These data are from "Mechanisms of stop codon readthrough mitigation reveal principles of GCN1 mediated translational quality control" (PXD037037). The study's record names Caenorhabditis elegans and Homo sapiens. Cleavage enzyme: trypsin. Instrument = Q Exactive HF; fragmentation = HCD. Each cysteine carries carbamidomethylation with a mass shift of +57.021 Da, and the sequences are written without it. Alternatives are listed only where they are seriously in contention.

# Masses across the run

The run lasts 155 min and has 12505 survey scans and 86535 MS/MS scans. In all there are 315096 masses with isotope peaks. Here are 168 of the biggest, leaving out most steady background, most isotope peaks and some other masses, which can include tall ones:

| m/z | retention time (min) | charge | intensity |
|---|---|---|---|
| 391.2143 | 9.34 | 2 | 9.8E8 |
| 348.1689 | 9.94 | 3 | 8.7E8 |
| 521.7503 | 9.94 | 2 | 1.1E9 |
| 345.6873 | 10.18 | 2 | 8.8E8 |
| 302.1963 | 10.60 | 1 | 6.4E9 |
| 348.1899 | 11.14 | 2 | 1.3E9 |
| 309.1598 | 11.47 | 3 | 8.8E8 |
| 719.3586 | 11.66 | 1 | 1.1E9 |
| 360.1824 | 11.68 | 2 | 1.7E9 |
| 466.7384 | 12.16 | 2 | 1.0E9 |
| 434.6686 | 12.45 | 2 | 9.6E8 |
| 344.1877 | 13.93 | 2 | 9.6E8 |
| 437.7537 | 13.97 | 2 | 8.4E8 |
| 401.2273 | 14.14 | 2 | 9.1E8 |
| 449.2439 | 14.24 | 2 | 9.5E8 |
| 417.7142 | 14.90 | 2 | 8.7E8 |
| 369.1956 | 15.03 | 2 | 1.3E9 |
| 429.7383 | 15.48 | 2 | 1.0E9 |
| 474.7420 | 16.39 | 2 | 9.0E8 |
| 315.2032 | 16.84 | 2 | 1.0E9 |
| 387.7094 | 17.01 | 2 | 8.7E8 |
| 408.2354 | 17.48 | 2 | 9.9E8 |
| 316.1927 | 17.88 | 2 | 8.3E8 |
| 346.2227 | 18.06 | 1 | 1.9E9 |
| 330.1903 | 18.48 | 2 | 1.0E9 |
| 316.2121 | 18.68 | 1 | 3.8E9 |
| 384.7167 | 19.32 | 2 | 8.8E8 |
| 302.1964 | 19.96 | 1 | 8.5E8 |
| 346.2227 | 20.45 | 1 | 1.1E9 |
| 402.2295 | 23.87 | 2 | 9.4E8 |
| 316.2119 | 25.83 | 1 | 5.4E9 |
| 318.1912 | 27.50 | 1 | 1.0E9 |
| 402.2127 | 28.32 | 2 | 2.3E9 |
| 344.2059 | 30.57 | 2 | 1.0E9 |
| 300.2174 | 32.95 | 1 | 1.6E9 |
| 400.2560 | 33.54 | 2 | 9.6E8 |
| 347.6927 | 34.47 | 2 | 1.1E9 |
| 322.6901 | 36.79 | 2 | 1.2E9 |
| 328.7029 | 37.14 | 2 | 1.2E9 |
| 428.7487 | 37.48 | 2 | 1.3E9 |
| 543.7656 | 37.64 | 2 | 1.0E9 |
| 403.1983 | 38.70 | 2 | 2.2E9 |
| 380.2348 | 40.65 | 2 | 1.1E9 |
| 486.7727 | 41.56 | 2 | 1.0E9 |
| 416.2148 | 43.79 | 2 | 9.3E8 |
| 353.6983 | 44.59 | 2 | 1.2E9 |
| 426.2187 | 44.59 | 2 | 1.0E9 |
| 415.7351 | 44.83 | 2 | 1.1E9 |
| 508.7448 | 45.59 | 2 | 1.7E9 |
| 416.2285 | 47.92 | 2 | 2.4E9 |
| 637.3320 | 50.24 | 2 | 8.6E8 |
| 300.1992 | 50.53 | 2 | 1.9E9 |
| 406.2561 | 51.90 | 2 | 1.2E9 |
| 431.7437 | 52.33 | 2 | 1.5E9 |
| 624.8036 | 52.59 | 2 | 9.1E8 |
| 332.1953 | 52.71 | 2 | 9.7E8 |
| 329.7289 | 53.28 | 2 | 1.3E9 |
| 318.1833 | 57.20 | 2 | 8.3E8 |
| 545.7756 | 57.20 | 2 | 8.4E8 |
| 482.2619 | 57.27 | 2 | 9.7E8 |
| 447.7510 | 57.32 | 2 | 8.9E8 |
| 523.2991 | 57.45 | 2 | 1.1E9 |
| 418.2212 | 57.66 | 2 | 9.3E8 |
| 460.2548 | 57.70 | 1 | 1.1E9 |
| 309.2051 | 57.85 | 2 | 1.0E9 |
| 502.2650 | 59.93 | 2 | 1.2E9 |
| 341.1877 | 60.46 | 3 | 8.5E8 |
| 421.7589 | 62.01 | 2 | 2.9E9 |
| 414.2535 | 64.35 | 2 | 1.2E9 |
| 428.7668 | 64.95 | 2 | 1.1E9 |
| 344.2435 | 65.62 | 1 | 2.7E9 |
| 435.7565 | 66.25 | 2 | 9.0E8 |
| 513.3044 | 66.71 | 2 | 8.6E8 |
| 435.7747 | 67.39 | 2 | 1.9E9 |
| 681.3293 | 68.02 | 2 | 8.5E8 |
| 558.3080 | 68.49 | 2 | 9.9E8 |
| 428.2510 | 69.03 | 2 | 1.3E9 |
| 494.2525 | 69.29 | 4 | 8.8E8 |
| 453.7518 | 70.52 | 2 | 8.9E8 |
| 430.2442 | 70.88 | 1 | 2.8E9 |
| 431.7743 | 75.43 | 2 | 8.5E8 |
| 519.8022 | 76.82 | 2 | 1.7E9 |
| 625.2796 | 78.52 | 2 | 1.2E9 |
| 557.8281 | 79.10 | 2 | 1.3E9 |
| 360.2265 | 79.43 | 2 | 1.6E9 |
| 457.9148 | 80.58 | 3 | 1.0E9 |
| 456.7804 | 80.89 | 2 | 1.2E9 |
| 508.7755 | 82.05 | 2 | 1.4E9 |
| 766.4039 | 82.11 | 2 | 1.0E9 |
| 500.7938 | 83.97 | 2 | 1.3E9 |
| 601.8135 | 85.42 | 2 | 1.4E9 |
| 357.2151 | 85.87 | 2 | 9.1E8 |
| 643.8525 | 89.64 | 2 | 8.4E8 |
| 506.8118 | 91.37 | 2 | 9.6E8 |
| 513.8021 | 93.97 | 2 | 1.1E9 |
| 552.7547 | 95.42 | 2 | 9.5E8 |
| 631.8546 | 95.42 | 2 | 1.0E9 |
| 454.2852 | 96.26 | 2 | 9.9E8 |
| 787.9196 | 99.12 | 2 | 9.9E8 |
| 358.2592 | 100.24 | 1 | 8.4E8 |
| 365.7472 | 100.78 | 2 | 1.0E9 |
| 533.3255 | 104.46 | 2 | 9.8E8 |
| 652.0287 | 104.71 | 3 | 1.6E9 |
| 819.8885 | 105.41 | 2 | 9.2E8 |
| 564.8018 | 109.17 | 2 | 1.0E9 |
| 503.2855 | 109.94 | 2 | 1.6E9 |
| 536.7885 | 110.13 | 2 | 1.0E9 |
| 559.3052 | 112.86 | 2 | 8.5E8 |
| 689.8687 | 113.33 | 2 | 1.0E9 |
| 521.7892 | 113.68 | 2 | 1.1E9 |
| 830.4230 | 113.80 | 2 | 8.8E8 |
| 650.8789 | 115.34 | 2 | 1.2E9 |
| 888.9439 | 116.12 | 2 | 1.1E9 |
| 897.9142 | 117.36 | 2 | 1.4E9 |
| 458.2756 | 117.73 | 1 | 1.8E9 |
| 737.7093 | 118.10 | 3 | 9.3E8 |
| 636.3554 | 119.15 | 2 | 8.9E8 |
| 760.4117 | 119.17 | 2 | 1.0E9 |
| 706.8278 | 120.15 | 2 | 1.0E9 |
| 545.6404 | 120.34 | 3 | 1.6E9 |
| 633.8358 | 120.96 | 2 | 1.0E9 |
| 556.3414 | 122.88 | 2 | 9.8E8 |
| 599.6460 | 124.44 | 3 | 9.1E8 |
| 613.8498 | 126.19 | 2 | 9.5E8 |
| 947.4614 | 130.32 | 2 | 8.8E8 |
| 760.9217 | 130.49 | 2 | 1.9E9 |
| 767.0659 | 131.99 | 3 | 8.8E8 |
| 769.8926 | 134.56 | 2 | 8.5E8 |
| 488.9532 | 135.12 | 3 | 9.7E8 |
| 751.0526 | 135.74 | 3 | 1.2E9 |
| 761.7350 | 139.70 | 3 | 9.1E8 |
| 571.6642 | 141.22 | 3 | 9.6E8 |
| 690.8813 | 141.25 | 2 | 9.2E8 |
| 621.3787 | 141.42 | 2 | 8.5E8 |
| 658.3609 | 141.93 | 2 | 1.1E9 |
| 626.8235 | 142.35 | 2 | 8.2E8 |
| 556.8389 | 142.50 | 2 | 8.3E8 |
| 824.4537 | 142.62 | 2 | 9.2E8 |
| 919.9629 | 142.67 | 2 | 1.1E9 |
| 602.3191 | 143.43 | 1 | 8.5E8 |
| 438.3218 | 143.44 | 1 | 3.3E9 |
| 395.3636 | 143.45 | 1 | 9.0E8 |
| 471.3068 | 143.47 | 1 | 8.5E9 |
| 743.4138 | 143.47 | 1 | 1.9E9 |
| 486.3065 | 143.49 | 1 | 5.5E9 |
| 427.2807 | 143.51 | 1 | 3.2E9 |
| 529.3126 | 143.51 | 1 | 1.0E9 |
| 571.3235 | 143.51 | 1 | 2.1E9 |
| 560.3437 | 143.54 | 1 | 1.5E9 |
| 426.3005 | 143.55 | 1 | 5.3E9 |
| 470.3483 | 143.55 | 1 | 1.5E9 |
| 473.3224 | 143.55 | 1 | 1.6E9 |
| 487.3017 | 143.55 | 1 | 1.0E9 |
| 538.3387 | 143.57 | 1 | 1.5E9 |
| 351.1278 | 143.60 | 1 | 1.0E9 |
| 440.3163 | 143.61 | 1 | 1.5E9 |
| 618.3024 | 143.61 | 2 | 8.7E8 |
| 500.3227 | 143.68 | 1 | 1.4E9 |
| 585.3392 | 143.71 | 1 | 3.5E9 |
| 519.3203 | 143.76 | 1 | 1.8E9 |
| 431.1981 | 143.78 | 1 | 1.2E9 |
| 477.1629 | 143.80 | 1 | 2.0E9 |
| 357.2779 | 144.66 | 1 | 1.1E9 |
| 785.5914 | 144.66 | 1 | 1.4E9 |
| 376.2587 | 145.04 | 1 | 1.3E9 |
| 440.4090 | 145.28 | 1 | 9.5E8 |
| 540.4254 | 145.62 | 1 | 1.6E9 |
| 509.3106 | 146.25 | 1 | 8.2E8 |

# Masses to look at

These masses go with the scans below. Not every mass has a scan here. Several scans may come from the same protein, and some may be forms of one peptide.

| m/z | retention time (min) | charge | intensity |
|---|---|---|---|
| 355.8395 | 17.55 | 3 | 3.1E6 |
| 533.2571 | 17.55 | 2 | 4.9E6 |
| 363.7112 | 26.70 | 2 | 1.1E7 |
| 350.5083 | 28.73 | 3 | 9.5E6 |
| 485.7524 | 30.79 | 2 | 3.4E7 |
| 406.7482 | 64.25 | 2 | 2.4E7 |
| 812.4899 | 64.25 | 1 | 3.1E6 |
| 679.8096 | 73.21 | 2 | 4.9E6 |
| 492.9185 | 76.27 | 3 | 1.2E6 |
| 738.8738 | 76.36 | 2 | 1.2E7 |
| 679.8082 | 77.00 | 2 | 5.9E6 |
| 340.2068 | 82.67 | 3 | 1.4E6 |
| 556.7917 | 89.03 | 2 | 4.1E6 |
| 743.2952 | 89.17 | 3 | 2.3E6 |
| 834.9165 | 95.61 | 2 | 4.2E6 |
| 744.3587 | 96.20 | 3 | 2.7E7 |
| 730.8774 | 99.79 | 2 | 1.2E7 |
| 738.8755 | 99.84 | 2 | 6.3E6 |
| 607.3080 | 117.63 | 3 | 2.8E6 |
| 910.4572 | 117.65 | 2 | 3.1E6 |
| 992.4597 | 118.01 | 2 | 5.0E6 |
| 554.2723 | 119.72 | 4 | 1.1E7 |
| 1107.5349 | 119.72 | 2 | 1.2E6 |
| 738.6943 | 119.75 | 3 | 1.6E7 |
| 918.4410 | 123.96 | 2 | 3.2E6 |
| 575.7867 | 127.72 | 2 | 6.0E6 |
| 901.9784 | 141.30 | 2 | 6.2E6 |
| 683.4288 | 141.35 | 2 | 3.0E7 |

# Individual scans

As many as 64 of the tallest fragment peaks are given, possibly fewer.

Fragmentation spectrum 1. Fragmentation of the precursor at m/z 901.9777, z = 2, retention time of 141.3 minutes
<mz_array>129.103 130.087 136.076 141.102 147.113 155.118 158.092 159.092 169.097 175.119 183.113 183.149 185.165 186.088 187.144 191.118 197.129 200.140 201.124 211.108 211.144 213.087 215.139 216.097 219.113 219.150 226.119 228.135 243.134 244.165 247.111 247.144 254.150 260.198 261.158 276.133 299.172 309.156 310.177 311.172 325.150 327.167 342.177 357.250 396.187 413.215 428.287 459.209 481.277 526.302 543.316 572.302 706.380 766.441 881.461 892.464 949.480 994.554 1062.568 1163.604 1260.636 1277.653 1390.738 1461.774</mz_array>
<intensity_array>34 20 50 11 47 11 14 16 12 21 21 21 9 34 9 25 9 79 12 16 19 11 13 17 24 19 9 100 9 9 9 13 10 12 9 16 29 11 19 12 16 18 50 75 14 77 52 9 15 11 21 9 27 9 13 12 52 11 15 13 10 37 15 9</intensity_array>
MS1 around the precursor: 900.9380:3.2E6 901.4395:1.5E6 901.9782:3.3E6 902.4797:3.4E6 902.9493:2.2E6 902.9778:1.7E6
Marked peaks: 147.113 is y1; 260.198 is y2; 357.250 is y3; 428.287 is y4; 543.316 is y5; 706.380 is y6; 892.464 is y7; 949.480 is y8; 1062.568 is y9; 1163.604 is y10; 1277.653 is y11; 1390.738 is y12; 1461.774 is y13; 228.135 is b2; 342.177 is b3; 413.215 is b4; 526.302 is b5; 1260.636 is b11; 129.103 is y1-H2O; 130.087 is y1-NH3; 211.108 is b2-NH3; 325.150 is b3-NH3; 396.187 is b4-NH3; 200.140 is a2; 141.102 is internal AP-CO; 158.092 is internal NA-CO; 169.097 is internal AP; 183.149 is internal PL-CO; 186.088 is internal NA; 187.144 is internal TI-CO; 197.129 is internal TI-H2O; 211.144 is internal PL; 215.139 is internal TI; 216.097 is internal NT; 299.172 is internal LNA; 136.076 is imm. Y; 159.092 is imm. W
Candidate sequences:
* NLNAINTIGWYDAPLK, probability 0.99
Source protein: Cation-transporting P-type ATPase N-terminal domain-containing protein (catp-3, O16331)

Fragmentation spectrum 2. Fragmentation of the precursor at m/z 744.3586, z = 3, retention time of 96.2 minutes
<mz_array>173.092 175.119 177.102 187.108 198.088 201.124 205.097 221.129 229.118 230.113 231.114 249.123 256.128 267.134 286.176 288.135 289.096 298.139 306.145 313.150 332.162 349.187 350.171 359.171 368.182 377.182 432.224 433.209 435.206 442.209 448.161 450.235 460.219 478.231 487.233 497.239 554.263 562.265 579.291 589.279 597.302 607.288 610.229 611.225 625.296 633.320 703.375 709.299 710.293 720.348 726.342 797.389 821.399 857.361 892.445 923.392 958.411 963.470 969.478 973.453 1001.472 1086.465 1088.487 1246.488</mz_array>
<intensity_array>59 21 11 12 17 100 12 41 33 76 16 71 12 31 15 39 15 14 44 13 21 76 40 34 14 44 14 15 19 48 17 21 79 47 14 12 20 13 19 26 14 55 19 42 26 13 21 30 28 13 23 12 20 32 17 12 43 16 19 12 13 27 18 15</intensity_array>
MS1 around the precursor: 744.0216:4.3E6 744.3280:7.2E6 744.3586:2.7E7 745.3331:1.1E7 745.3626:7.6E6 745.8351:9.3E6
Marked peaks: 175.119 is y1; 703.375 is y6; 797.389 is y13++; 1001.472 is y17++; 229.118 is b2; 969.478 is y17-CH4SO++; 298.139 is b3-H2O; 201.124 is a2
Candidate sequences:
* DLSSSFVEHQM[Oxidation]HIAQLSER picked at isotope +1, probability 0.45
* something unlisted, probability 0.55
Source protein: Cation-transporting P-type ATPase N-terminal domain-containing protein (catp-3, O16331), if the peptide is right

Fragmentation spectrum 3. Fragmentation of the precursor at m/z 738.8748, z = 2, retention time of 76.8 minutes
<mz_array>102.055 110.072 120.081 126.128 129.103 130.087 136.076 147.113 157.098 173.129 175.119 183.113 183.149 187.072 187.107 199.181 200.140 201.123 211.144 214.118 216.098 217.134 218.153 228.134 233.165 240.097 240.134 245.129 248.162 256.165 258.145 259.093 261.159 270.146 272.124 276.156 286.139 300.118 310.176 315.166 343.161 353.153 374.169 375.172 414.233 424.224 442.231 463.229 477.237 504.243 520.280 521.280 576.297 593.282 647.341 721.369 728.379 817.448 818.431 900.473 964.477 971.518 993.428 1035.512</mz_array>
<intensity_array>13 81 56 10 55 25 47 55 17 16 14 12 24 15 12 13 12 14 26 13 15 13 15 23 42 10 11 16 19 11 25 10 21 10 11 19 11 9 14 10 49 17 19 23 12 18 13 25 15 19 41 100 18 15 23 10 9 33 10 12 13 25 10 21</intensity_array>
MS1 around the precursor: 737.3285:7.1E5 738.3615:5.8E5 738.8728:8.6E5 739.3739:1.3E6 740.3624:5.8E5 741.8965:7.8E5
Marked peaks: 147.113 is y1; 218.153 is y2; 576.297 is y6; 647.341 is y7; 817.448 is y9; 964.477 is y10; 1035.512 is y11; 187.072 is b2; 286.139 is b3; 343.161 is b4; 442.231 is b5; 129.103 is y1-H2O; 130.087 is y1-NH3; 200.140 is y2-H2O; 201.123 is y2-NH3; 414.233 is y4-H2O; 971.518 is y11-CH4SO; 424.224 is b5-H2O; 258.145 is a3; 315.166 is a4; 216.098 is internal AGS; 228.134 is internal GVA; 256.165 is internal VGV; 272.124 is internal DVG; 375.172 is internal GVAM[Oxidation]
Candidate sequences:
* ADVGVAM[Oxidation]GLAGSDVAK, probability 0.99
Source protein: Cation-transporting P-type ATPase N-terminal domain-containing protein (catp-3, O16331)

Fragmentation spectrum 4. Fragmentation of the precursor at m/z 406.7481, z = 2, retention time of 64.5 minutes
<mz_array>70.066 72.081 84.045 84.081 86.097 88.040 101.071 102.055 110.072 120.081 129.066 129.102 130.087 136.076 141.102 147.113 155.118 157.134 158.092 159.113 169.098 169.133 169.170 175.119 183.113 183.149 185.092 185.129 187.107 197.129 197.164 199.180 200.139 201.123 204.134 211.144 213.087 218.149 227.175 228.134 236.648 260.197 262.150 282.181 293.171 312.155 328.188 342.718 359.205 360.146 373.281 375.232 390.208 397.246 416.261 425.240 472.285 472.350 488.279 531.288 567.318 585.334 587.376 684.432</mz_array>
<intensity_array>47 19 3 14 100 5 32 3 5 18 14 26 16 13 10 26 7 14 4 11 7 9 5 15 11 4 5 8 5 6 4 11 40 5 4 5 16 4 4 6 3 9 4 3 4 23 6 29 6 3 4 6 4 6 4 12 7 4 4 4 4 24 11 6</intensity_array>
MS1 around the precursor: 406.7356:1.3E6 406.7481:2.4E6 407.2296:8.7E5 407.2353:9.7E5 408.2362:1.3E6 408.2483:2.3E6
Marked peaks: 147.113 is y1; 260.197 is y2; 373.281 is y3; 472.350 is y4; 587.376 is y5; 684.432 is y6; 342.718 is y6++; 129.066 is b2; 129.102 is y1-H2O; 130.087 is y1-NH3; 101.071 is a2; 141.102 is internal AP-CO; 169.098 is internal AP; 185.092 is internal PD-CO; 199.180 is internal LI-CO; 213.087 is internal PD; 227.175 is internal LI; 312.155 is internal PDV; 328.188 is internal DVL; 425.240 is internal PDVL; 70.066 is imm. P; 72.081 is imm. V; 84.081 is imm. K-NH3; 86.097 is imm. L/I; 88.040 is imm. D
Candidate sequences:
* GAPDVLIK, probability 0.95
Source protein: Cation-transporting P-type ATPase N-terminal domain-containing protein (catp-3, O16331)

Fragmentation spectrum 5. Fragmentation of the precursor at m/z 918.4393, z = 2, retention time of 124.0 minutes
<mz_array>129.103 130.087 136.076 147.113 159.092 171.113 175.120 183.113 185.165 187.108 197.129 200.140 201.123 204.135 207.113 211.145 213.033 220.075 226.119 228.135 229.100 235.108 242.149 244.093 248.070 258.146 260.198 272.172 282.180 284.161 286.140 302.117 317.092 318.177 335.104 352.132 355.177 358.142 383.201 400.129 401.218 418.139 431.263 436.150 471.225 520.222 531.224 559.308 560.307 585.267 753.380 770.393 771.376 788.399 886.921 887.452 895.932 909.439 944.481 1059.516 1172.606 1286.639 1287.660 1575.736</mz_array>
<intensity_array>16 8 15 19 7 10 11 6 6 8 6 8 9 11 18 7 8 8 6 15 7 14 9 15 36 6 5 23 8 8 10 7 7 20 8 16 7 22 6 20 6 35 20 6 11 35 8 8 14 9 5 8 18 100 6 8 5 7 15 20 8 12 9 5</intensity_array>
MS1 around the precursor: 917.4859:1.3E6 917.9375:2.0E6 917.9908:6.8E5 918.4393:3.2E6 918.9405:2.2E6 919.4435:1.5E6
Marked peaks: 147.113 is y1; 204.135 is y2; 318.177 is y3; 431.263 is y4; 560.307 is y5; 788.399 is y7; 944.481 is y9; 1059.516 is y10; 1172.606 is y11; 1286.639 is y12; 248.070 is b2; 335.104 is b3; 436.150 is b4; 129.103 is y1-H2O; 130.087 is y1-NH3; 187.108 is y2-NH3; 770.393 is y7-H2O; 771.376 is y7-NH3; 317.092 is b3-H2O; 418.139 is b4-H2O; 531.224 is b5-H2O; 220.075 is a2; 909.439 is parent-NH3++; 197.129 is internal VP; 200.140 is internal IN-CO; 228.135 is internal IN; 229.100 is internal PM; 286.140 is internal IDG; 358.142 is internal PME; 471.225 is internal PMEL; 585.267 is internal PMELN
Candidate sequences:
* SCSTINIDGVPMELNGK picked at isotope +1, probability 0.99
Source protein: Cation-transporting P-type ATPase N-terminal domain-containing protein (catp-3, O16331)

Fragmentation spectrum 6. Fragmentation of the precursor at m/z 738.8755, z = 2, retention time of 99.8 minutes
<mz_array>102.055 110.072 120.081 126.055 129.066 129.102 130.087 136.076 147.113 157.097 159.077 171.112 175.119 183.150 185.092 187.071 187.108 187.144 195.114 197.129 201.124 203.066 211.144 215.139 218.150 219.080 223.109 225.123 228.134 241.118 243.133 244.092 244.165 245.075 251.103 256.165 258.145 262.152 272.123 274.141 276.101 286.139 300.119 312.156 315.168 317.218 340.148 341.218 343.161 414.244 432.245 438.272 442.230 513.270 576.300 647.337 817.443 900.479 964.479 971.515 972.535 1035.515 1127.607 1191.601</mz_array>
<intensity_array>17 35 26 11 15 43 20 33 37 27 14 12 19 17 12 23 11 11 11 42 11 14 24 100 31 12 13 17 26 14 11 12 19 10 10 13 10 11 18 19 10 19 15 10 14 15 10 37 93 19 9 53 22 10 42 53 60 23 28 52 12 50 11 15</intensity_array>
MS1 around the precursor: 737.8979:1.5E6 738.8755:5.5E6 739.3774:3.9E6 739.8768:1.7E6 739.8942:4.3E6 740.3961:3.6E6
The same precursor as scan 3, but 23 min later. The peaks in common include scan 3's b5, y1, y2, y6, y7, y9, y10 and y11.
Marked peaks: 147.113 is y1; 218.150 is y2; 317.218 is y3; 432.245 is y4; 576.300 is y6; 647.337 is y7; 817.443 is y9; 964.479 is y10; 1035.515 is y11; 1191.601 is y13; 187.071 is b2; 286.139 is b3; 343.161 is b4; 442.230 is b5; 513.270 is b6; 129.102 is y1-H2O; 130.087 is y1-NH3; 201.124 is y2-NH3; 900.479 is y10-CH4SO; 971.515 is y11-CH4SO; 1127.607 is y13-CH4SO; 159.077 is a2; 258.145 is a3; 315.168 is a4; 228.134 is internal GVA; 256.165 is internal VGV; 272.123 is internal DVG; 276.101 is internal AM[Oxidation]G
Candidate sequences:
* ADVGVAM[Oxidation]GLAGSDVAK, probability 0.99
Source protein: Cation-transporting P-type ATPase N-terminal domain-containing protein (catp-3, O16331)

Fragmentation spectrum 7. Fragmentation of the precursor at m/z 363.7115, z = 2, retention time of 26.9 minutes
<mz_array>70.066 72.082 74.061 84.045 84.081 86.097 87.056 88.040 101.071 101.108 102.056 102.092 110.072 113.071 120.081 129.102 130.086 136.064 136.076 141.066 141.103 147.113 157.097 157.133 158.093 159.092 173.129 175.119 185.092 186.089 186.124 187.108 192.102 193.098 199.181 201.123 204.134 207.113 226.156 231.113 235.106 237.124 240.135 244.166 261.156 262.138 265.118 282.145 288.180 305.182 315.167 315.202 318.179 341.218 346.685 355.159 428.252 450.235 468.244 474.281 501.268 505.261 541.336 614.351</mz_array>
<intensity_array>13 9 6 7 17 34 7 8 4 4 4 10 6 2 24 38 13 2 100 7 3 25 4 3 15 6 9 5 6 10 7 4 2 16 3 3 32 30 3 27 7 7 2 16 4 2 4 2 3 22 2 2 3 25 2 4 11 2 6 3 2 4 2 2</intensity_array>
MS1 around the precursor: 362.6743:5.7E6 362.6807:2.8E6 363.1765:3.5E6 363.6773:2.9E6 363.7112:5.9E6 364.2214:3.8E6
Marked peaks: 147.113 is y1; 244.166 is y2; 341.218 is y3; 428.252 is y4; 541.336 is y5; 186.089 is b2; 129.102 is y1-H2O; 130.086 is y1-NH3; 226.156 is y2-H2O; 282.145 is b3-NH3; 87.056 is a1; 158.093 is a2; 70.066 is imm. P; 84.081 is imm. K-NH3; 86.097 is imm. L/I; 101.108 is imm. K
Candidate sequences:
* NALSPPK, probability 0.85
* something unlisted, probability 0.15
Source protein: Cation-transporting P-type ATPase N-terminal domain-containing protein (catp-3, O16331)

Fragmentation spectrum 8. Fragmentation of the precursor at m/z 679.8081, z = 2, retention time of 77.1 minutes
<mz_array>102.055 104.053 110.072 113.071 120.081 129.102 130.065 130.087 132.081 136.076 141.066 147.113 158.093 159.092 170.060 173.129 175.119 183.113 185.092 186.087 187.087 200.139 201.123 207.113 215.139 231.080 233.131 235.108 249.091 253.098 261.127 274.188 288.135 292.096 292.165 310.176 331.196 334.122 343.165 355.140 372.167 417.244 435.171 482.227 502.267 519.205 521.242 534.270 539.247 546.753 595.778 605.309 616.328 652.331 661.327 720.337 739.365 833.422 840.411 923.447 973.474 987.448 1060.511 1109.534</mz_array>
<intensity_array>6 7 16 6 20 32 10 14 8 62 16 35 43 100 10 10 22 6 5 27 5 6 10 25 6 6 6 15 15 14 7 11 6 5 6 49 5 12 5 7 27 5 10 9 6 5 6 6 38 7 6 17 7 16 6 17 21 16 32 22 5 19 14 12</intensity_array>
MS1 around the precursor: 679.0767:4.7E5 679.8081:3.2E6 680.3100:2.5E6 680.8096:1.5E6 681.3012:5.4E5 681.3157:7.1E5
Marked peaks: 175.119 is y1; 274.188 is y2; 534.270 is y4; 605.309 is y5; 720.337 is y6; 833.422 is y7; 235.108 is b2; 158.093 is y1-NH3; 973.474 is y9-CH4SO; 1060.511 is y10-CH4SO; 207.113 is a2; 292.096 is internal SGM[Oxidation]; 102.055 is imm. E; 104.053 is imm. M; 136.076 is imm. Y
Candidate sequences:
* YASGM[Oxidation]LDAMEVR, probability 0.99
Source protein: Cation-transporting P-type ATPase N-terminal domain-containing protein (catp-3, O16331)

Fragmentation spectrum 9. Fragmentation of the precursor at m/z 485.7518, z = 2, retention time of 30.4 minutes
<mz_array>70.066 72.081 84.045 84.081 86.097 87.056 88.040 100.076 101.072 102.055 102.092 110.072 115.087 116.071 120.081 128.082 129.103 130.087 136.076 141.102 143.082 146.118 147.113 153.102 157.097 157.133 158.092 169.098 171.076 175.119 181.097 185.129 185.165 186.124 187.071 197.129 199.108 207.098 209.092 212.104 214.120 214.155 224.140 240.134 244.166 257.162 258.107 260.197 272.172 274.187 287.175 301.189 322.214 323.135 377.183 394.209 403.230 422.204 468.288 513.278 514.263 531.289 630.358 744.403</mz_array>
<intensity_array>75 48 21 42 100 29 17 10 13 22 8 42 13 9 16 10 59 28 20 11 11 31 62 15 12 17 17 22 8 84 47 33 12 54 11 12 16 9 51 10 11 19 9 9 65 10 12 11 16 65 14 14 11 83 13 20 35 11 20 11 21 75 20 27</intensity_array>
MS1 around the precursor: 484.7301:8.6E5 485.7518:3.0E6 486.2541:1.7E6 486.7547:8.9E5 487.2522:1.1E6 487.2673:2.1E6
Marked peaks: 175.119 is y1; 274.187 is y2; 403.230 is y3; 531.289 is y4; 630.358 is y5; 744.403 is y6; 158.092 is y1-NH3; 257.162 is y2-NH3; 513.278 is y4-H2O; 514.263 is y4-NH3; 209.092 is b2-H2O; 323.135 is b3-H2O; 422.204 is b4-H2O; 102.055 is a1; 199.108 is a2; 70.066 is imm. P; 72.081 is imm. V; 84.045 is imm. E-H2O; 87.056 is imm. N; 101.072 is imm. Q
Candidate sequences:
* EPNVQEVR, probability 0.98
Source protein: Serine/threonine-protein phosphatase 2A catalytic subunit (let-92, G5EGK8)

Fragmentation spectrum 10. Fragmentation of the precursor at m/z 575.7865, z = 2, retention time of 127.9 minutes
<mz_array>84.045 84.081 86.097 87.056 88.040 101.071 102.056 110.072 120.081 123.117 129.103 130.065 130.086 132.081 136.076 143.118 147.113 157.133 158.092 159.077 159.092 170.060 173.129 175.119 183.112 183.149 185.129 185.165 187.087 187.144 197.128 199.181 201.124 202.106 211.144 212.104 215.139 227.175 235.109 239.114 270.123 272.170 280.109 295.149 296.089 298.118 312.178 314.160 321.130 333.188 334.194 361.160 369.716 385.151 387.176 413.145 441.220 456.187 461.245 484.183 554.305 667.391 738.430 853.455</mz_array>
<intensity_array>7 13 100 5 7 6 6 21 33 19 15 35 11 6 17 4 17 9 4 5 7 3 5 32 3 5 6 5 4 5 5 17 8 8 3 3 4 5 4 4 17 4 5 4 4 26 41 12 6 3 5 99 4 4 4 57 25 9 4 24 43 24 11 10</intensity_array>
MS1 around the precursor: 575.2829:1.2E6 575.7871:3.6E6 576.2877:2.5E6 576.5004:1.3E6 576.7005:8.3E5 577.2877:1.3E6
Marked peaks: 175.119 is y1; 312.178 is y2; 441.220 is y3; 554.305 is y4; 667.391 is y5; 334.194 is y5++; 738.430 is y6; 369.716 is y6++; 853.455 is y7; 298.118 is b2; 413.145 is b3; 484.183 is b4; 158.092 is y1-NH3; 295.149 is y2-NH3; 280.109 is b2-H2O; 84.045 is a1; 270.123 is a2; 385.151 is a3; 456.187 is a4; 157.133 is internal AL-CO; 185.129 is internal AL; 199.181 is internal LL-CO; 227.175 is internal LL; 86.097 is imm. L/I; 88.040 is imm. D; 101.071 is imm. Q; 102.056 is imm. E; 110.072 is imm. H; 159.092 is imm. W
Candidate sequences:
* [Gln->pyro-Glu]-QWDALLEHR, probability 0.99
Source protein: Cation-transporting P-type ATPase N-terminal domain-containing protein (catp-3, O16331)

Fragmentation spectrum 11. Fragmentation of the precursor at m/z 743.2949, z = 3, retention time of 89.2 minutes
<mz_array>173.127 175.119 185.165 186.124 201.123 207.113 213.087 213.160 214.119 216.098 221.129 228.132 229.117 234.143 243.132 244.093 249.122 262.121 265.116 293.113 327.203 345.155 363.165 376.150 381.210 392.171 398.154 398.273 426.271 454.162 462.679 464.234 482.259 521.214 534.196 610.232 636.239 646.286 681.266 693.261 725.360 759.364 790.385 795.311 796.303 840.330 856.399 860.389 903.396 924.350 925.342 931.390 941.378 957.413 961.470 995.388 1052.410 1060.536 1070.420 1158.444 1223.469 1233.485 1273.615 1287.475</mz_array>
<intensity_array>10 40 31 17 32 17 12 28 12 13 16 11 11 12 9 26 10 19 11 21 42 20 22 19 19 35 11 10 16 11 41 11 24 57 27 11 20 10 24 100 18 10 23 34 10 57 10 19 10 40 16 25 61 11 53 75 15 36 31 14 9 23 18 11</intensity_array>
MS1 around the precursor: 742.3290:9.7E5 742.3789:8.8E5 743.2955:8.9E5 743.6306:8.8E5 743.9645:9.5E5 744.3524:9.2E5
Marked peaks: 175.119 is y1; 392.171 is y3; 521.214 is y4; 636.239 is y5; 693.261 is y6; 840.330 is y7; 941.378 is y8; 1070.420 is y9; 1233.485 is y10; 534.196 is b4; 681.266 is b5; 795.311 is b6; 398.154 is b6++; 924.350 is b7; 462.679 is b7++; 995.388 is b8; 1158.444 is b9; 1052.410 is y9-H2O; 454.162 is b7-NH3++; 931.390 is b8-CH4SO; 216.098 is internal NE-CO; 221.129 is internal TF-CO; 244.093 is internal NE; 249.122 is internal TF; 262.121 is internal FN; 265.116 is internal YE-CO; 293.113 is internal YE
Candidate sequences:
* RM[Oxidation]DDFNEAYETFGDEGCR, probability 0.99
Source protein: Cation-transporting P-type ATPase N-terminal domain-containing protein (catp-3, O16331)

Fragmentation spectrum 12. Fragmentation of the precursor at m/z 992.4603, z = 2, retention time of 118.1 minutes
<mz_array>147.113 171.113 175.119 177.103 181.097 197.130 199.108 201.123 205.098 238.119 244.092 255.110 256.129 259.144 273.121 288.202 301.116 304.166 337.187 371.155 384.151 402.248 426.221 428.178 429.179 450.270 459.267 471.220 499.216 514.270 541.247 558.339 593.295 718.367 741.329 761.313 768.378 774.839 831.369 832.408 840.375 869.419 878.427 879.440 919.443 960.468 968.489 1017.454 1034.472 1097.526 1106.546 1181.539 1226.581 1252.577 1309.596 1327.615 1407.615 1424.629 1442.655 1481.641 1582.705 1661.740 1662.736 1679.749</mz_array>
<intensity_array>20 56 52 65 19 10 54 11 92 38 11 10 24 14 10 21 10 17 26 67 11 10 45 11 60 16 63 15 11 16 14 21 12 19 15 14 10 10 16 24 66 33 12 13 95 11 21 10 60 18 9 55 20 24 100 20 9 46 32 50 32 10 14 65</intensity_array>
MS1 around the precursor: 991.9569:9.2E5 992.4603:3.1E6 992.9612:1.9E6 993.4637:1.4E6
Marked peaks: 175.119 is y1; 426.221 is y3; 541.247 is y4; 768.378 is y6; 869.419 is y7; 968.489 is y8; 1097.526 is y9; 1226.581 is y10; 1327.615 is y11; 1442.655 is y12; 429.179 is b4; 1309.596 is y11-H2O; 1424.629 is y12-H2O; 593.295 is b6-CH4SO; 197.130 is a2
Candidate sequences:
* [Gln->pyro-Glu]-QIGM[Oxidation]IDTEEVTNLDHNR, probability 0.99
Source protein: Cation-transporting P-type ATPase N-terminal domain-containing protein (catp-3, O16331)

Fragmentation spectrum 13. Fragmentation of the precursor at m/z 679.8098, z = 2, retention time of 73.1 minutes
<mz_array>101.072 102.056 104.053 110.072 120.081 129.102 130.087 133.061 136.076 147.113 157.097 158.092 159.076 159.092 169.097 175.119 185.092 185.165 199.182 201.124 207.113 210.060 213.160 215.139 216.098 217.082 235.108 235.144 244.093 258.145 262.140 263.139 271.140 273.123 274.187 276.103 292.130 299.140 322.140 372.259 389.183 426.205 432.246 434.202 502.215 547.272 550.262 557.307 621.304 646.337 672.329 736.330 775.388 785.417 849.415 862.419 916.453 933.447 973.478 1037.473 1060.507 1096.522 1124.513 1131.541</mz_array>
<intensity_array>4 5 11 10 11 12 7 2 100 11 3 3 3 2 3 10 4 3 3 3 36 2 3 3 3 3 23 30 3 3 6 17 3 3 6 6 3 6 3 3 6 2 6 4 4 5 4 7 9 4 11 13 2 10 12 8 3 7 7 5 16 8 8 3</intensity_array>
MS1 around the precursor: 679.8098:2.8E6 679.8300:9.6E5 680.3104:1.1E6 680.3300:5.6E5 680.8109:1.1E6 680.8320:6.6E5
The same precursor as scan 8, but 4 min earlier. A modification may sit on another residue here, which would move the fragments between the two sites. The peaks in common include that scan's b2, y1 and y2.
Marked peaks: 175.119 is y1; 274.187 is y2; 550.262 is y4; 621.304 is y5; 736.330 is y6; 849.415 is y7; 1037.473 is y9; 1124.513 is y10; 235.108 is b2; 322.140 is b3; 158.092 is y1-NH3; 557.307 is y5-CH4SO; 672.329 is y6-CH4SO; 785.417 is y7-CH4SO; 916.453 is y8-CH4SO; 973.478 is y9-CH4SO; 1060.507 is y10-CH4SO; 1131.541 is y11-CH4SO; 207.113 is a2; 159.076 is internal AS; 216.098 is internal ASG; 276.103 is internal SGM; 389.183 is internal SGML; 102.056 is imm. E; 104.053 is imm. M; 136.076 is imm. Y
Candidate sequences:
* YASGMLDAM[Oxidation]EVR, probability 0.99
Source protein: Cation-transporting P-type ATPase N-terminal domain-containing protein (catp-3, O16331)
Probable second peptide in the scan: VYYASEVDAVDK/2 at m/z 679.83, with 147.113 is y1; 262.140 is y2; 263.139 is b2; 426.205 is b3; 432.246 is y4; 547.272 is y5; 646.337 is y6; 775.388 is y7; 862.419 is y8; 933.447 is y9; 1096.522 is y10

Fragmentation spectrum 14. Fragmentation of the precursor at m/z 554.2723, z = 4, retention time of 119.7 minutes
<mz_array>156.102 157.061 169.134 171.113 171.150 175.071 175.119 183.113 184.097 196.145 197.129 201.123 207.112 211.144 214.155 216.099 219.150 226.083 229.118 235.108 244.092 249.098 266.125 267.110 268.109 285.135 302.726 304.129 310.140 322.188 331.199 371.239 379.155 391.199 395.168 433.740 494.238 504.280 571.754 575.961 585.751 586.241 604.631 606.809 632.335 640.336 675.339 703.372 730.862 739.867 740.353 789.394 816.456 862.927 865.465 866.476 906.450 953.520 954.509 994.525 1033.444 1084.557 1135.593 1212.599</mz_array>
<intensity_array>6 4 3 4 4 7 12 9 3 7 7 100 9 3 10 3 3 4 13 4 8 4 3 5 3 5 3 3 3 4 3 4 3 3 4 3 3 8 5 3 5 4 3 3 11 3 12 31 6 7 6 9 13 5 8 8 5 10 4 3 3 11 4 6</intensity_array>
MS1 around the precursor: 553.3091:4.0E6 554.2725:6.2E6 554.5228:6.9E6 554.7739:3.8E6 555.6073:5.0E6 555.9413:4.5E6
Marked peaks: 175.119 is y1; 391.199 is y3; 504.280 is y4; 632.335 is y5; 703.372 is y6; 816.456 is y7; 953.520 is y8; 1084.557 is y9; 1212.599 is y10; 606.809 is y10++; 675.339 is y11++; 739.867 is y12++; 789.394 is y13++; 862.927 is y14++; 906.450 is y15++; 604.631 is y15+++; 229.118 is b2; 730.862 is y12-H2O++; 201.123 is a2; 157.061 is internal SS-H2O; 175.071 is internal SS; 207.112 is internal SF-CO; 235.108 is internal SF; 249.098 is internal EH-H2O; 266.125 is internal HQ; 267.110 is internal EH; 322.188 is internal HIA; 395.168 is internal EHQ; 494.238 is internal VEHQ
Candidate sequences:
* DLSSSFVEHQMHIAQLSER, probability 0.99
Source protein: Cation-transporting P-type ATPase N-terminal domain-containing protein (catp-3, O16331)

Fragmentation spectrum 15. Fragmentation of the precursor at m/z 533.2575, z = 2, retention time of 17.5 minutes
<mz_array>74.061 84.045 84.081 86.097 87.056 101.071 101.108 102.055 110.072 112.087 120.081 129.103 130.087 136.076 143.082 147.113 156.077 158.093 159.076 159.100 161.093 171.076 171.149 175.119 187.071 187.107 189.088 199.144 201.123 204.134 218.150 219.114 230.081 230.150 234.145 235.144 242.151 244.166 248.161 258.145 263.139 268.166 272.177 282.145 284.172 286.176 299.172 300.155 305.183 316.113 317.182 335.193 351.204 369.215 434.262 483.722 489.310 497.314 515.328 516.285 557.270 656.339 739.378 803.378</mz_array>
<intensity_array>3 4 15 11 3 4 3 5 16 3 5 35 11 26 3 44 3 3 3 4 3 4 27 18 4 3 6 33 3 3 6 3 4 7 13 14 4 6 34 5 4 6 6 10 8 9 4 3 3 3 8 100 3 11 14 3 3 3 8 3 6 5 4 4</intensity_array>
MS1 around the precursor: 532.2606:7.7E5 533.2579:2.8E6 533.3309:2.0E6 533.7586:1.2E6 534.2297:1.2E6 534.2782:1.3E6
Marked peaks: 147.113 is y1; 284.172 is y2; 557.270 is y5; 656.339 is y6; 803.378 is y7; 483.722 is y8++; 263.139 is b2; 129.103 is y1-H2O; 130.087 is y1-NH3; 739.378 is y7-CH4SO; 235.144 is a2; 258.145 is internal VTG; 74.061 is imm. T; 84.081 is imm. K-NH3; 101.108 is imm. K; 110.072 is imm. H; 136.076 is imm. Y
Candidate sequences:
* VYM[Oxidation]VTGDHK, probability 0.99
Source protein: Cation-transporting P-type ATPase N-terminal domain-containing protein (catp-3, O16331)

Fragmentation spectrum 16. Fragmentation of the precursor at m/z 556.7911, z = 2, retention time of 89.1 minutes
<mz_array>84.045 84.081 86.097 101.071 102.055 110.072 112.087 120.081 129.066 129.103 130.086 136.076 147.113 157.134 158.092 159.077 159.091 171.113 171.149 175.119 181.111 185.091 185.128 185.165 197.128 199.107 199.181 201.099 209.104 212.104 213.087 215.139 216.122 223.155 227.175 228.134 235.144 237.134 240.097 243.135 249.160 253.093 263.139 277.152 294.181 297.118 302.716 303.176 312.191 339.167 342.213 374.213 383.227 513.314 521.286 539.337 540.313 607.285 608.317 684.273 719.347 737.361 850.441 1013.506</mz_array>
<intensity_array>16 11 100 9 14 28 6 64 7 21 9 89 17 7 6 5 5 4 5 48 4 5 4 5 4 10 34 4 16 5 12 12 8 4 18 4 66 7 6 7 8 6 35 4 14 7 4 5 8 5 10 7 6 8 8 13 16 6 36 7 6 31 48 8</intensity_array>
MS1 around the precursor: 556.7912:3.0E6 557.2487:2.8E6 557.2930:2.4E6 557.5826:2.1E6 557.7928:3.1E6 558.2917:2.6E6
Marked peaks: 175.119 is y1; 303.176 is y3; 374.213 is y4; 521.286 is y5; 608.317 is y6; 737.361 is y7; 850.441 is y8; 1013.506 is y9; 263.139 is b2; 158.092 is y1-NH3; 719.347 is y7-H2O; 235.144 is a2; 101.071 is internal AG-CO; 129.066 is internal AG; 215.139 is internal LE-CO; 243.135 is internal LE; 249.160 is internal YL-CO; 277.152 is internal YL; 84.045 is imm. E-H2O; 86.097 is imm. L/I; 102.055 is imm. E; 112.087 is imm. R-NH3; 120.081 is imm. F; 136.076 is imm. Y
Candidate sequences:
* VYLESFAAGR, probability 0.99
Source protein: Flavin-containing monooxygenase (fmo-3, G5ECJ8)

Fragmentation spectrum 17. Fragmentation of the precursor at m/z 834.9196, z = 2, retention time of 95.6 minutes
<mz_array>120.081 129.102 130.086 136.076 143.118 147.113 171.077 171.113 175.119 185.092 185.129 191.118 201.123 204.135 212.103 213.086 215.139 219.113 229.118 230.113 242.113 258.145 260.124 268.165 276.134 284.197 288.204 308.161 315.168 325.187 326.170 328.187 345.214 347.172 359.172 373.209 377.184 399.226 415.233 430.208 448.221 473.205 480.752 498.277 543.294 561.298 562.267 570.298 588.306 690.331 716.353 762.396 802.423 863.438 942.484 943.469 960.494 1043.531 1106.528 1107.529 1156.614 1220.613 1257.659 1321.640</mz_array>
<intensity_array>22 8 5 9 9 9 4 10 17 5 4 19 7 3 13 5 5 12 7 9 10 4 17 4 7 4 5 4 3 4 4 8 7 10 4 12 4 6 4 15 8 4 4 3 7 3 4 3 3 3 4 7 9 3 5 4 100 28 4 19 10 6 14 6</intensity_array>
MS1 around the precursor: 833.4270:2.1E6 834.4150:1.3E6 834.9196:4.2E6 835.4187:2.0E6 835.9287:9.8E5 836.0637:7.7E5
Marked peaks: 175.119 is y1; 288.204 is y2; 762.396 is y6; 863.438 is y7; 960.494 is y8; 480.752 is y8++; 1107.529 is y9; 1220.613 is y10; 219.113 is b2; 347.172 is b3; 448.221 is b4; 561.298 is b5; 942.484 is y8-H2O; 943.469 is y8-NH3; 1043.531 is y9-CH4SO; 1156.614 is y10-CH4SO; 1257.659 is y11-CH4SO; 716.353 is y12-H2O++; 430.208 is b4-H2O; 543.294 is b5-H2O; 690.331 is b6-H2O; 191.118 is a2; 212.103 is internal QT-H2O; 215.139 is internal TL; 230.113 is internal QT; 276.134 is internal FQ; 359.172 is internal FQT-H2O; 377.184 is internal FQT; 120.081 is imm. F
Candidate sequences:
* AFQTLM[Oxidation]PTSCQVIR picked at isotope +1, probability 0.99
Source protein: Cation-transporting P-type ATPase N-terminal domain-containing protein (catp-3, O16331)

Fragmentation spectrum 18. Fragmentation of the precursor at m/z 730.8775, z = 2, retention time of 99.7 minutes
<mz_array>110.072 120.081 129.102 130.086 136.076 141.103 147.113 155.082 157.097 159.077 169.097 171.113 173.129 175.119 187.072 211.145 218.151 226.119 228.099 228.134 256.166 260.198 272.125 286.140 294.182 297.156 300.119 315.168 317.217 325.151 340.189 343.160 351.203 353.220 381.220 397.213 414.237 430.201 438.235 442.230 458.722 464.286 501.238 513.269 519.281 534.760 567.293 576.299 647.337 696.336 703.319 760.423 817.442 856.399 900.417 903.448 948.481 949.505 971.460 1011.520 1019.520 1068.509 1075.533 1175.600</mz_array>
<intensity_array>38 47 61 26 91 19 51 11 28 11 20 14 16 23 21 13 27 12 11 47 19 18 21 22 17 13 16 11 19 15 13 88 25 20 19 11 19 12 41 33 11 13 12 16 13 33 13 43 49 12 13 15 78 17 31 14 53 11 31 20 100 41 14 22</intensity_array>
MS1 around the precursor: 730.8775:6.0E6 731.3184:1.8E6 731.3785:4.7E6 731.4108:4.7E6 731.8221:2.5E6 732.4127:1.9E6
Against scan 3, this peptide measures about 15.99 Da lighter. Shared peaks include that scan's b3, b4, b5, y1, y2, y6, y7 and y9. Moved by the same mass: that scan's y10 to 948.481, y11 to 1019.520.
Marked peaks: 147.113 is y1; 218.151 is y2; 317.217 is y3; 519.281 is y5; 576.299 is y6; 647.337 is y7; 760.423 is y8; 817.442 is y9; 948.481 is y10; 1019.520 is y11; 1175.600 is y13; 187.072 is b2; 286.140 is b3; 343.160 is b4; 442.230 is b5; 513.269 is b6; 129.102 is y1-H2O; 130.086 is y1-NH3; 414.237 is y4-H2O; 325.151 is b4-H2O; 159.077 is a2; 315.168 is a4; 157.097 is internal VG; 171.113 is internal VA; 228.134 is internal GVA; 256.166 is internal VGV; 272.125 is internal DVG
Candidate sequences:
* ADVGVAMGLAGSDVAK, probability 0.99
Source protein: Cation-transporting P-type ATPase N-terminal domain-containing protein (catp-3, O16331)

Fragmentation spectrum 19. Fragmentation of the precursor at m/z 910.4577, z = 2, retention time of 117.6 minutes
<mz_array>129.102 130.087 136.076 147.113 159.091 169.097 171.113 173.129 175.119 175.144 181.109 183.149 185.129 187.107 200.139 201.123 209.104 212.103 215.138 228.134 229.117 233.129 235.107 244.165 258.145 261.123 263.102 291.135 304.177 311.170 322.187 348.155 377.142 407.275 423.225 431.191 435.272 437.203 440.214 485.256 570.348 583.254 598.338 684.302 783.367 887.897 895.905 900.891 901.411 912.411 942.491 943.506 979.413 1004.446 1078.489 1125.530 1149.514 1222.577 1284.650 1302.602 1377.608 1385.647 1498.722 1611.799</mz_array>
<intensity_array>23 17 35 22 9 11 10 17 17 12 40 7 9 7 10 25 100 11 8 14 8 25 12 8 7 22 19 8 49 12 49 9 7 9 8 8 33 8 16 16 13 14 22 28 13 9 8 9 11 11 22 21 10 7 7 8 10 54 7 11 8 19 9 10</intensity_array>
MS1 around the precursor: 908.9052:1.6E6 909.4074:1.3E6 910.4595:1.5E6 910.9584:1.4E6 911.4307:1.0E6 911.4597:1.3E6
Marked peaks: 147.113 is y1; 423.225 is y3; 583.254 is y4; 684.302 is y5; 783.367 is y6; 912.411 is y7; 1125.530 is y9; 1222.577 is y10; 1385.647 is y11; 1498.722 is y12; 1611.799 is y13; 209.104 is b2; 322.187 is b3; 435.272 is b4; 598.338 is b5; 129.102 is y1-H2O; 130.087 is y1-NH3; 258.145 is y2-H2O; 304.177 is b3-H2O; 181.109 is a2; 407.275 is a4; 173.129 is internal VT-CO; 185.129 is internal AL; 201.123 is internal VT; 212.103 is internal PN; 229.117 is internal VE; 233.129 is internal YP-CO; 261.123 is internal YP; 311.170 is internal PNV; 440.214 is internal PNVE; 136.076 is imm. Y
Candidate sequences:
* HALLYPNVEVTCFEK, probability 0.99
Source protein: Flavin-containing monooxygenase (fmo-3, G5ECJ8)

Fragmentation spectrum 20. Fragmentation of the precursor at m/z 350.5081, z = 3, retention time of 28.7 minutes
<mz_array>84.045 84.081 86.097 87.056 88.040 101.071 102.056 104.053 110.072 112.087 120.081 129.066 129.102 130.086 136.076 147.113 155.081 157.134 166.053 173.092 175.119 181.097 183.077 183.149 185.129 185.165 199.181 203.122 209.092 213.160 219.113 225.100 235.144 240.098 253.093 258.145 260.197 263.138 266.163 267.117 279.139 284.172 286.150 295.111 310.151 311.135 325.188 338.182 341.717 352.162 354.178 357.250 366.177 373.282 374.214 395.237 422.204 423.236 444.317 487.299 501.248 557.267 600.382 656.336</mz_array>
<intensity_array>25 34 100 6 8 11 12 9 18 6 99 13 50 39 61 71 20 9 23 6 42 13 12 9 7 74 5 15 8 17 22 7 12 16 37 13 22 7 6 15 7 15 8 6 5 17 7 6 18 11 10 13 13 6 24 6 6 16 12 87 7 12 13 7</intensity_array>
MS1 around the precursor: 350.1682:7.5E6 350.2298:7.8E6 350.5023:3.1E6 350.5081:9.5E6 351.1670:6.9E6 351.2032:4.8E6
Against scan 15, this peptide measures about 16.00 Da lighter. Shared peaks include scan 15's b2, y1, y2, y5 and y6.
Marked peaks: 147.113 is y1; 284.172 is y2; 557.267 is y5; 279.139 is y5++; 656.336 is y6; 263.138 is b2; 129.102 is y1-H2O; 130.086 is y1-NH3; 266.163 is y2-H2O; 235.144 is a2; 258.145 is internal VTG; 84.081 is imm. K-NH3; 88.040 is imm. D; 104.053 is imm. M; 110.072 is imm. H; 136.076 is imm. Y
Candidate sequences:
* VYMVTGDHK, probability 0.99
Source protein: Cation-transporting P-type ATPase N-terminal domain-containing protein (catp-3, O16331)

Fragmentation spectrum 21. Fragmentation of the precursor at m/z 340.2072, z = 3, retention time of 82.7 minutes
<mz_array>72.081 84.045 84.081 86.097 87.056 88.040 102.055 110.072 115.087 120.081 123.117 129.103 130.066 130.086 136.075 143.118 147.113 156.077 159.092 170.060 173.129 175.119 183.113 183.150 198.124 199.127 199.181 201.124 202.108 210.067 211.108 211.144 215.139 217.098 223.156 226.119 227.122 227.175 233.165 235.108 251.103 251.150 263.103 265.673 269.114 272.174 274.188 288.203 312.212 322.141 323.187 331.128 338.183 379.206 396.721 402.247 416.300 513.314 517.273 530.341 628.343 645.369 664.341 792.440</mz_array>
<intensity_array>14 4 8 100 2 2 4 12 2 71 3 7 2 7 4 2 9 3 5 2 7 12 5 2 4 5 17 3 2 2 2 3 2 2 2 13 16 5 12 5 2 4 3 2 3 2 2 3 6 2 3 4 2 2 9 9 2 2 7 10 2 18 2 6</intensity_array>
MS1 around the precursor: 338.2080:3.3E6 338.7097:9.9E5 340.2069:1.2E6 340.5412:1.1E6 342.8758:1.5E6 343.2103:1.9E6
Marked peaks: 147.113 is y1; 416.300 is y3; 530.341 is y4; 265.673 is y4++; 645.369 is y5; 323.187 is y5++; 792.440 is y6; 396.721 is y6++; 227.175 is b2; 129.103 is y1-H2O; 130.086 is y1-NH3; 513.314 is y4-NH3; 628.343 is y5-NH3; 199.181 is a2; 235.108 is internal FD-CO; 263.103 is internal FD; 84.081 is imm. K-NH3; 86.097 is imm. L/I; 87.056 is imm. N; 88.040 is imm. D; 120.081 is imm. F
Candidate sequences:
* LLFDNLRK, probability 0.99
Source protein: Cation-transporting P-type ATPase N-terminal domain-containing protein (catp-3, O16331)

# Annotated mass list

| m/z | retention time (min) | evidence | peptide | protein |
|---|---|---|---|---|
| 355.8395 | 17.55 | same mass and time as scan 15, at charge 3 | VYM[Oxidation]VTGDHK | catp-3 |
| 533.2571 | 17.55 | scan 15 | VYM[Oxidation]VTGDHK | catp-3 |
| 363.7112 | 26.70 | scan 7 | NALSPPK | catp-3 |
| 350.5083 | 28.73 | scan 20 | VYMVTGDHK | catp-3 |
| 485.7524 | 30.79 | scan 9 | EPNVQEVR | let-92 |
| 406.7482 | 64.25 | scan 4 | GAPDVLIK | catp-3 |
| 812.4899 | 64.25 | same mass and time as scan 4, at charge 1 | GAPDVLIK | catp-3 |
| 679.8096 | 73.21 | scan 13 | YASGMLDAM[Oxidation]EVR | catp-3 |
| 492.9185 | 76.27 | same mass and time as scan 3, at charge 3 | ADVGVAM[Oxidation]GLAGSDVAK | catp-3 |
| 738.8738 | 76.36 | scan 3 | ADVGVAM[Oxidation]GLAGSDVAK | catp-3 |
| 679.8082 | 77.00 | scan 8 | YASGM[Oxidation]LDAMEVR | catp-3 |
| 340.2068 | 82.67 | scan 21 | LLFDNLRK | catp-3 |
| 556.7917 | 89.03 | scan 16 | VYLESFAAGR | fmo-3 |
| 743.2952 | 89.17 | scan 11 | RM[Oxidation]DDFNEAYETFGDEGCR | catp-3 |
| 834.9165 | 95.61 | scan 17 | AFQTLM[Oxidation]PTSCQVIR picked at isotope +1 | catp-3 |
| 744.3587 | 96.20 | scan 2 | DLSSSFVEHQM[Oxidation]HIAQLSER picked at isotope +1 (only a guess) | catp-3, if the peptide is right |
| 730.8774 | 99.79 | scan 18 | ADVGVAMGLAGSDVAK | catp-3 |
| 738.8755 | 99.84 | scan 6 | ADVGVAM[Oxidation]GLAGSDVAK | catp-3 |
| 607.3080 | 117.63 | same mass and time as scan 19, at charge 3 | HALLYPNVEVTCFEK | fmo-3 |
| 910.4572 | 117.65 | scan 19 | HALLYPNVEVTCFEK | fmo-3 |
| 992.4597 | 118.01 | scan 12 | [Gln->pyro-Glu]-QIGM[Oxidation]IDTEEVTNLDHNR | catp-3 |
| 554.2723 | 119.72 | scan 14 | DLSSSFVEHQMHIAQLSER | catp-3 |
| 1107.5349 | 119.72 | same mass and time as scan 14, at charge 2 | DLSSSFVEHQMHIAQLSER | catp-3 |
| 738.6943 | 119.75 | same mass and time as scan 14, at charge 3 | DLSSSFVEHQMHIAQLSER | catp-3 |
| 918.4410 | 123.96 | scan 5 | SCSTINIDGVPMELNGK picked at isotope +1 | catp-3 |
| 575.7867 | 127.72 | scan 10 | [Gln->pyro-Glu]-QWDALLEHR | catp-3 |
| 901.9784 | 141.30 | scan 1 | NLNAINTIGWYDAPLK | catp-3 |
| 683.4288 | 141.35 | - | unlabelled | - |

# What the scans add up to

- Scans 1, 3, 4, 5, 6, 7, 8, 10, 11, 12, 13, 14, 15, 17, 18, 20 and 21: 13 peptides of Cation-transporting P-type ATPase N-terminal domain-containing protein (catp-3, O16331). These scans cover residues 32-50, 82-88, 159-172, 417-432, 490-501, 550-592, 651-659, 668-684, 710-718, 760-775 and 799-806 of its 1054 residues. Scan 2 may belong here too.
- Scans 16 and 19: 2 peptides of Flavin-containing monooxygenase (fmo-3, G5ECJ8). These scans cover residues 23-37 and 393-402 of its 512 residues.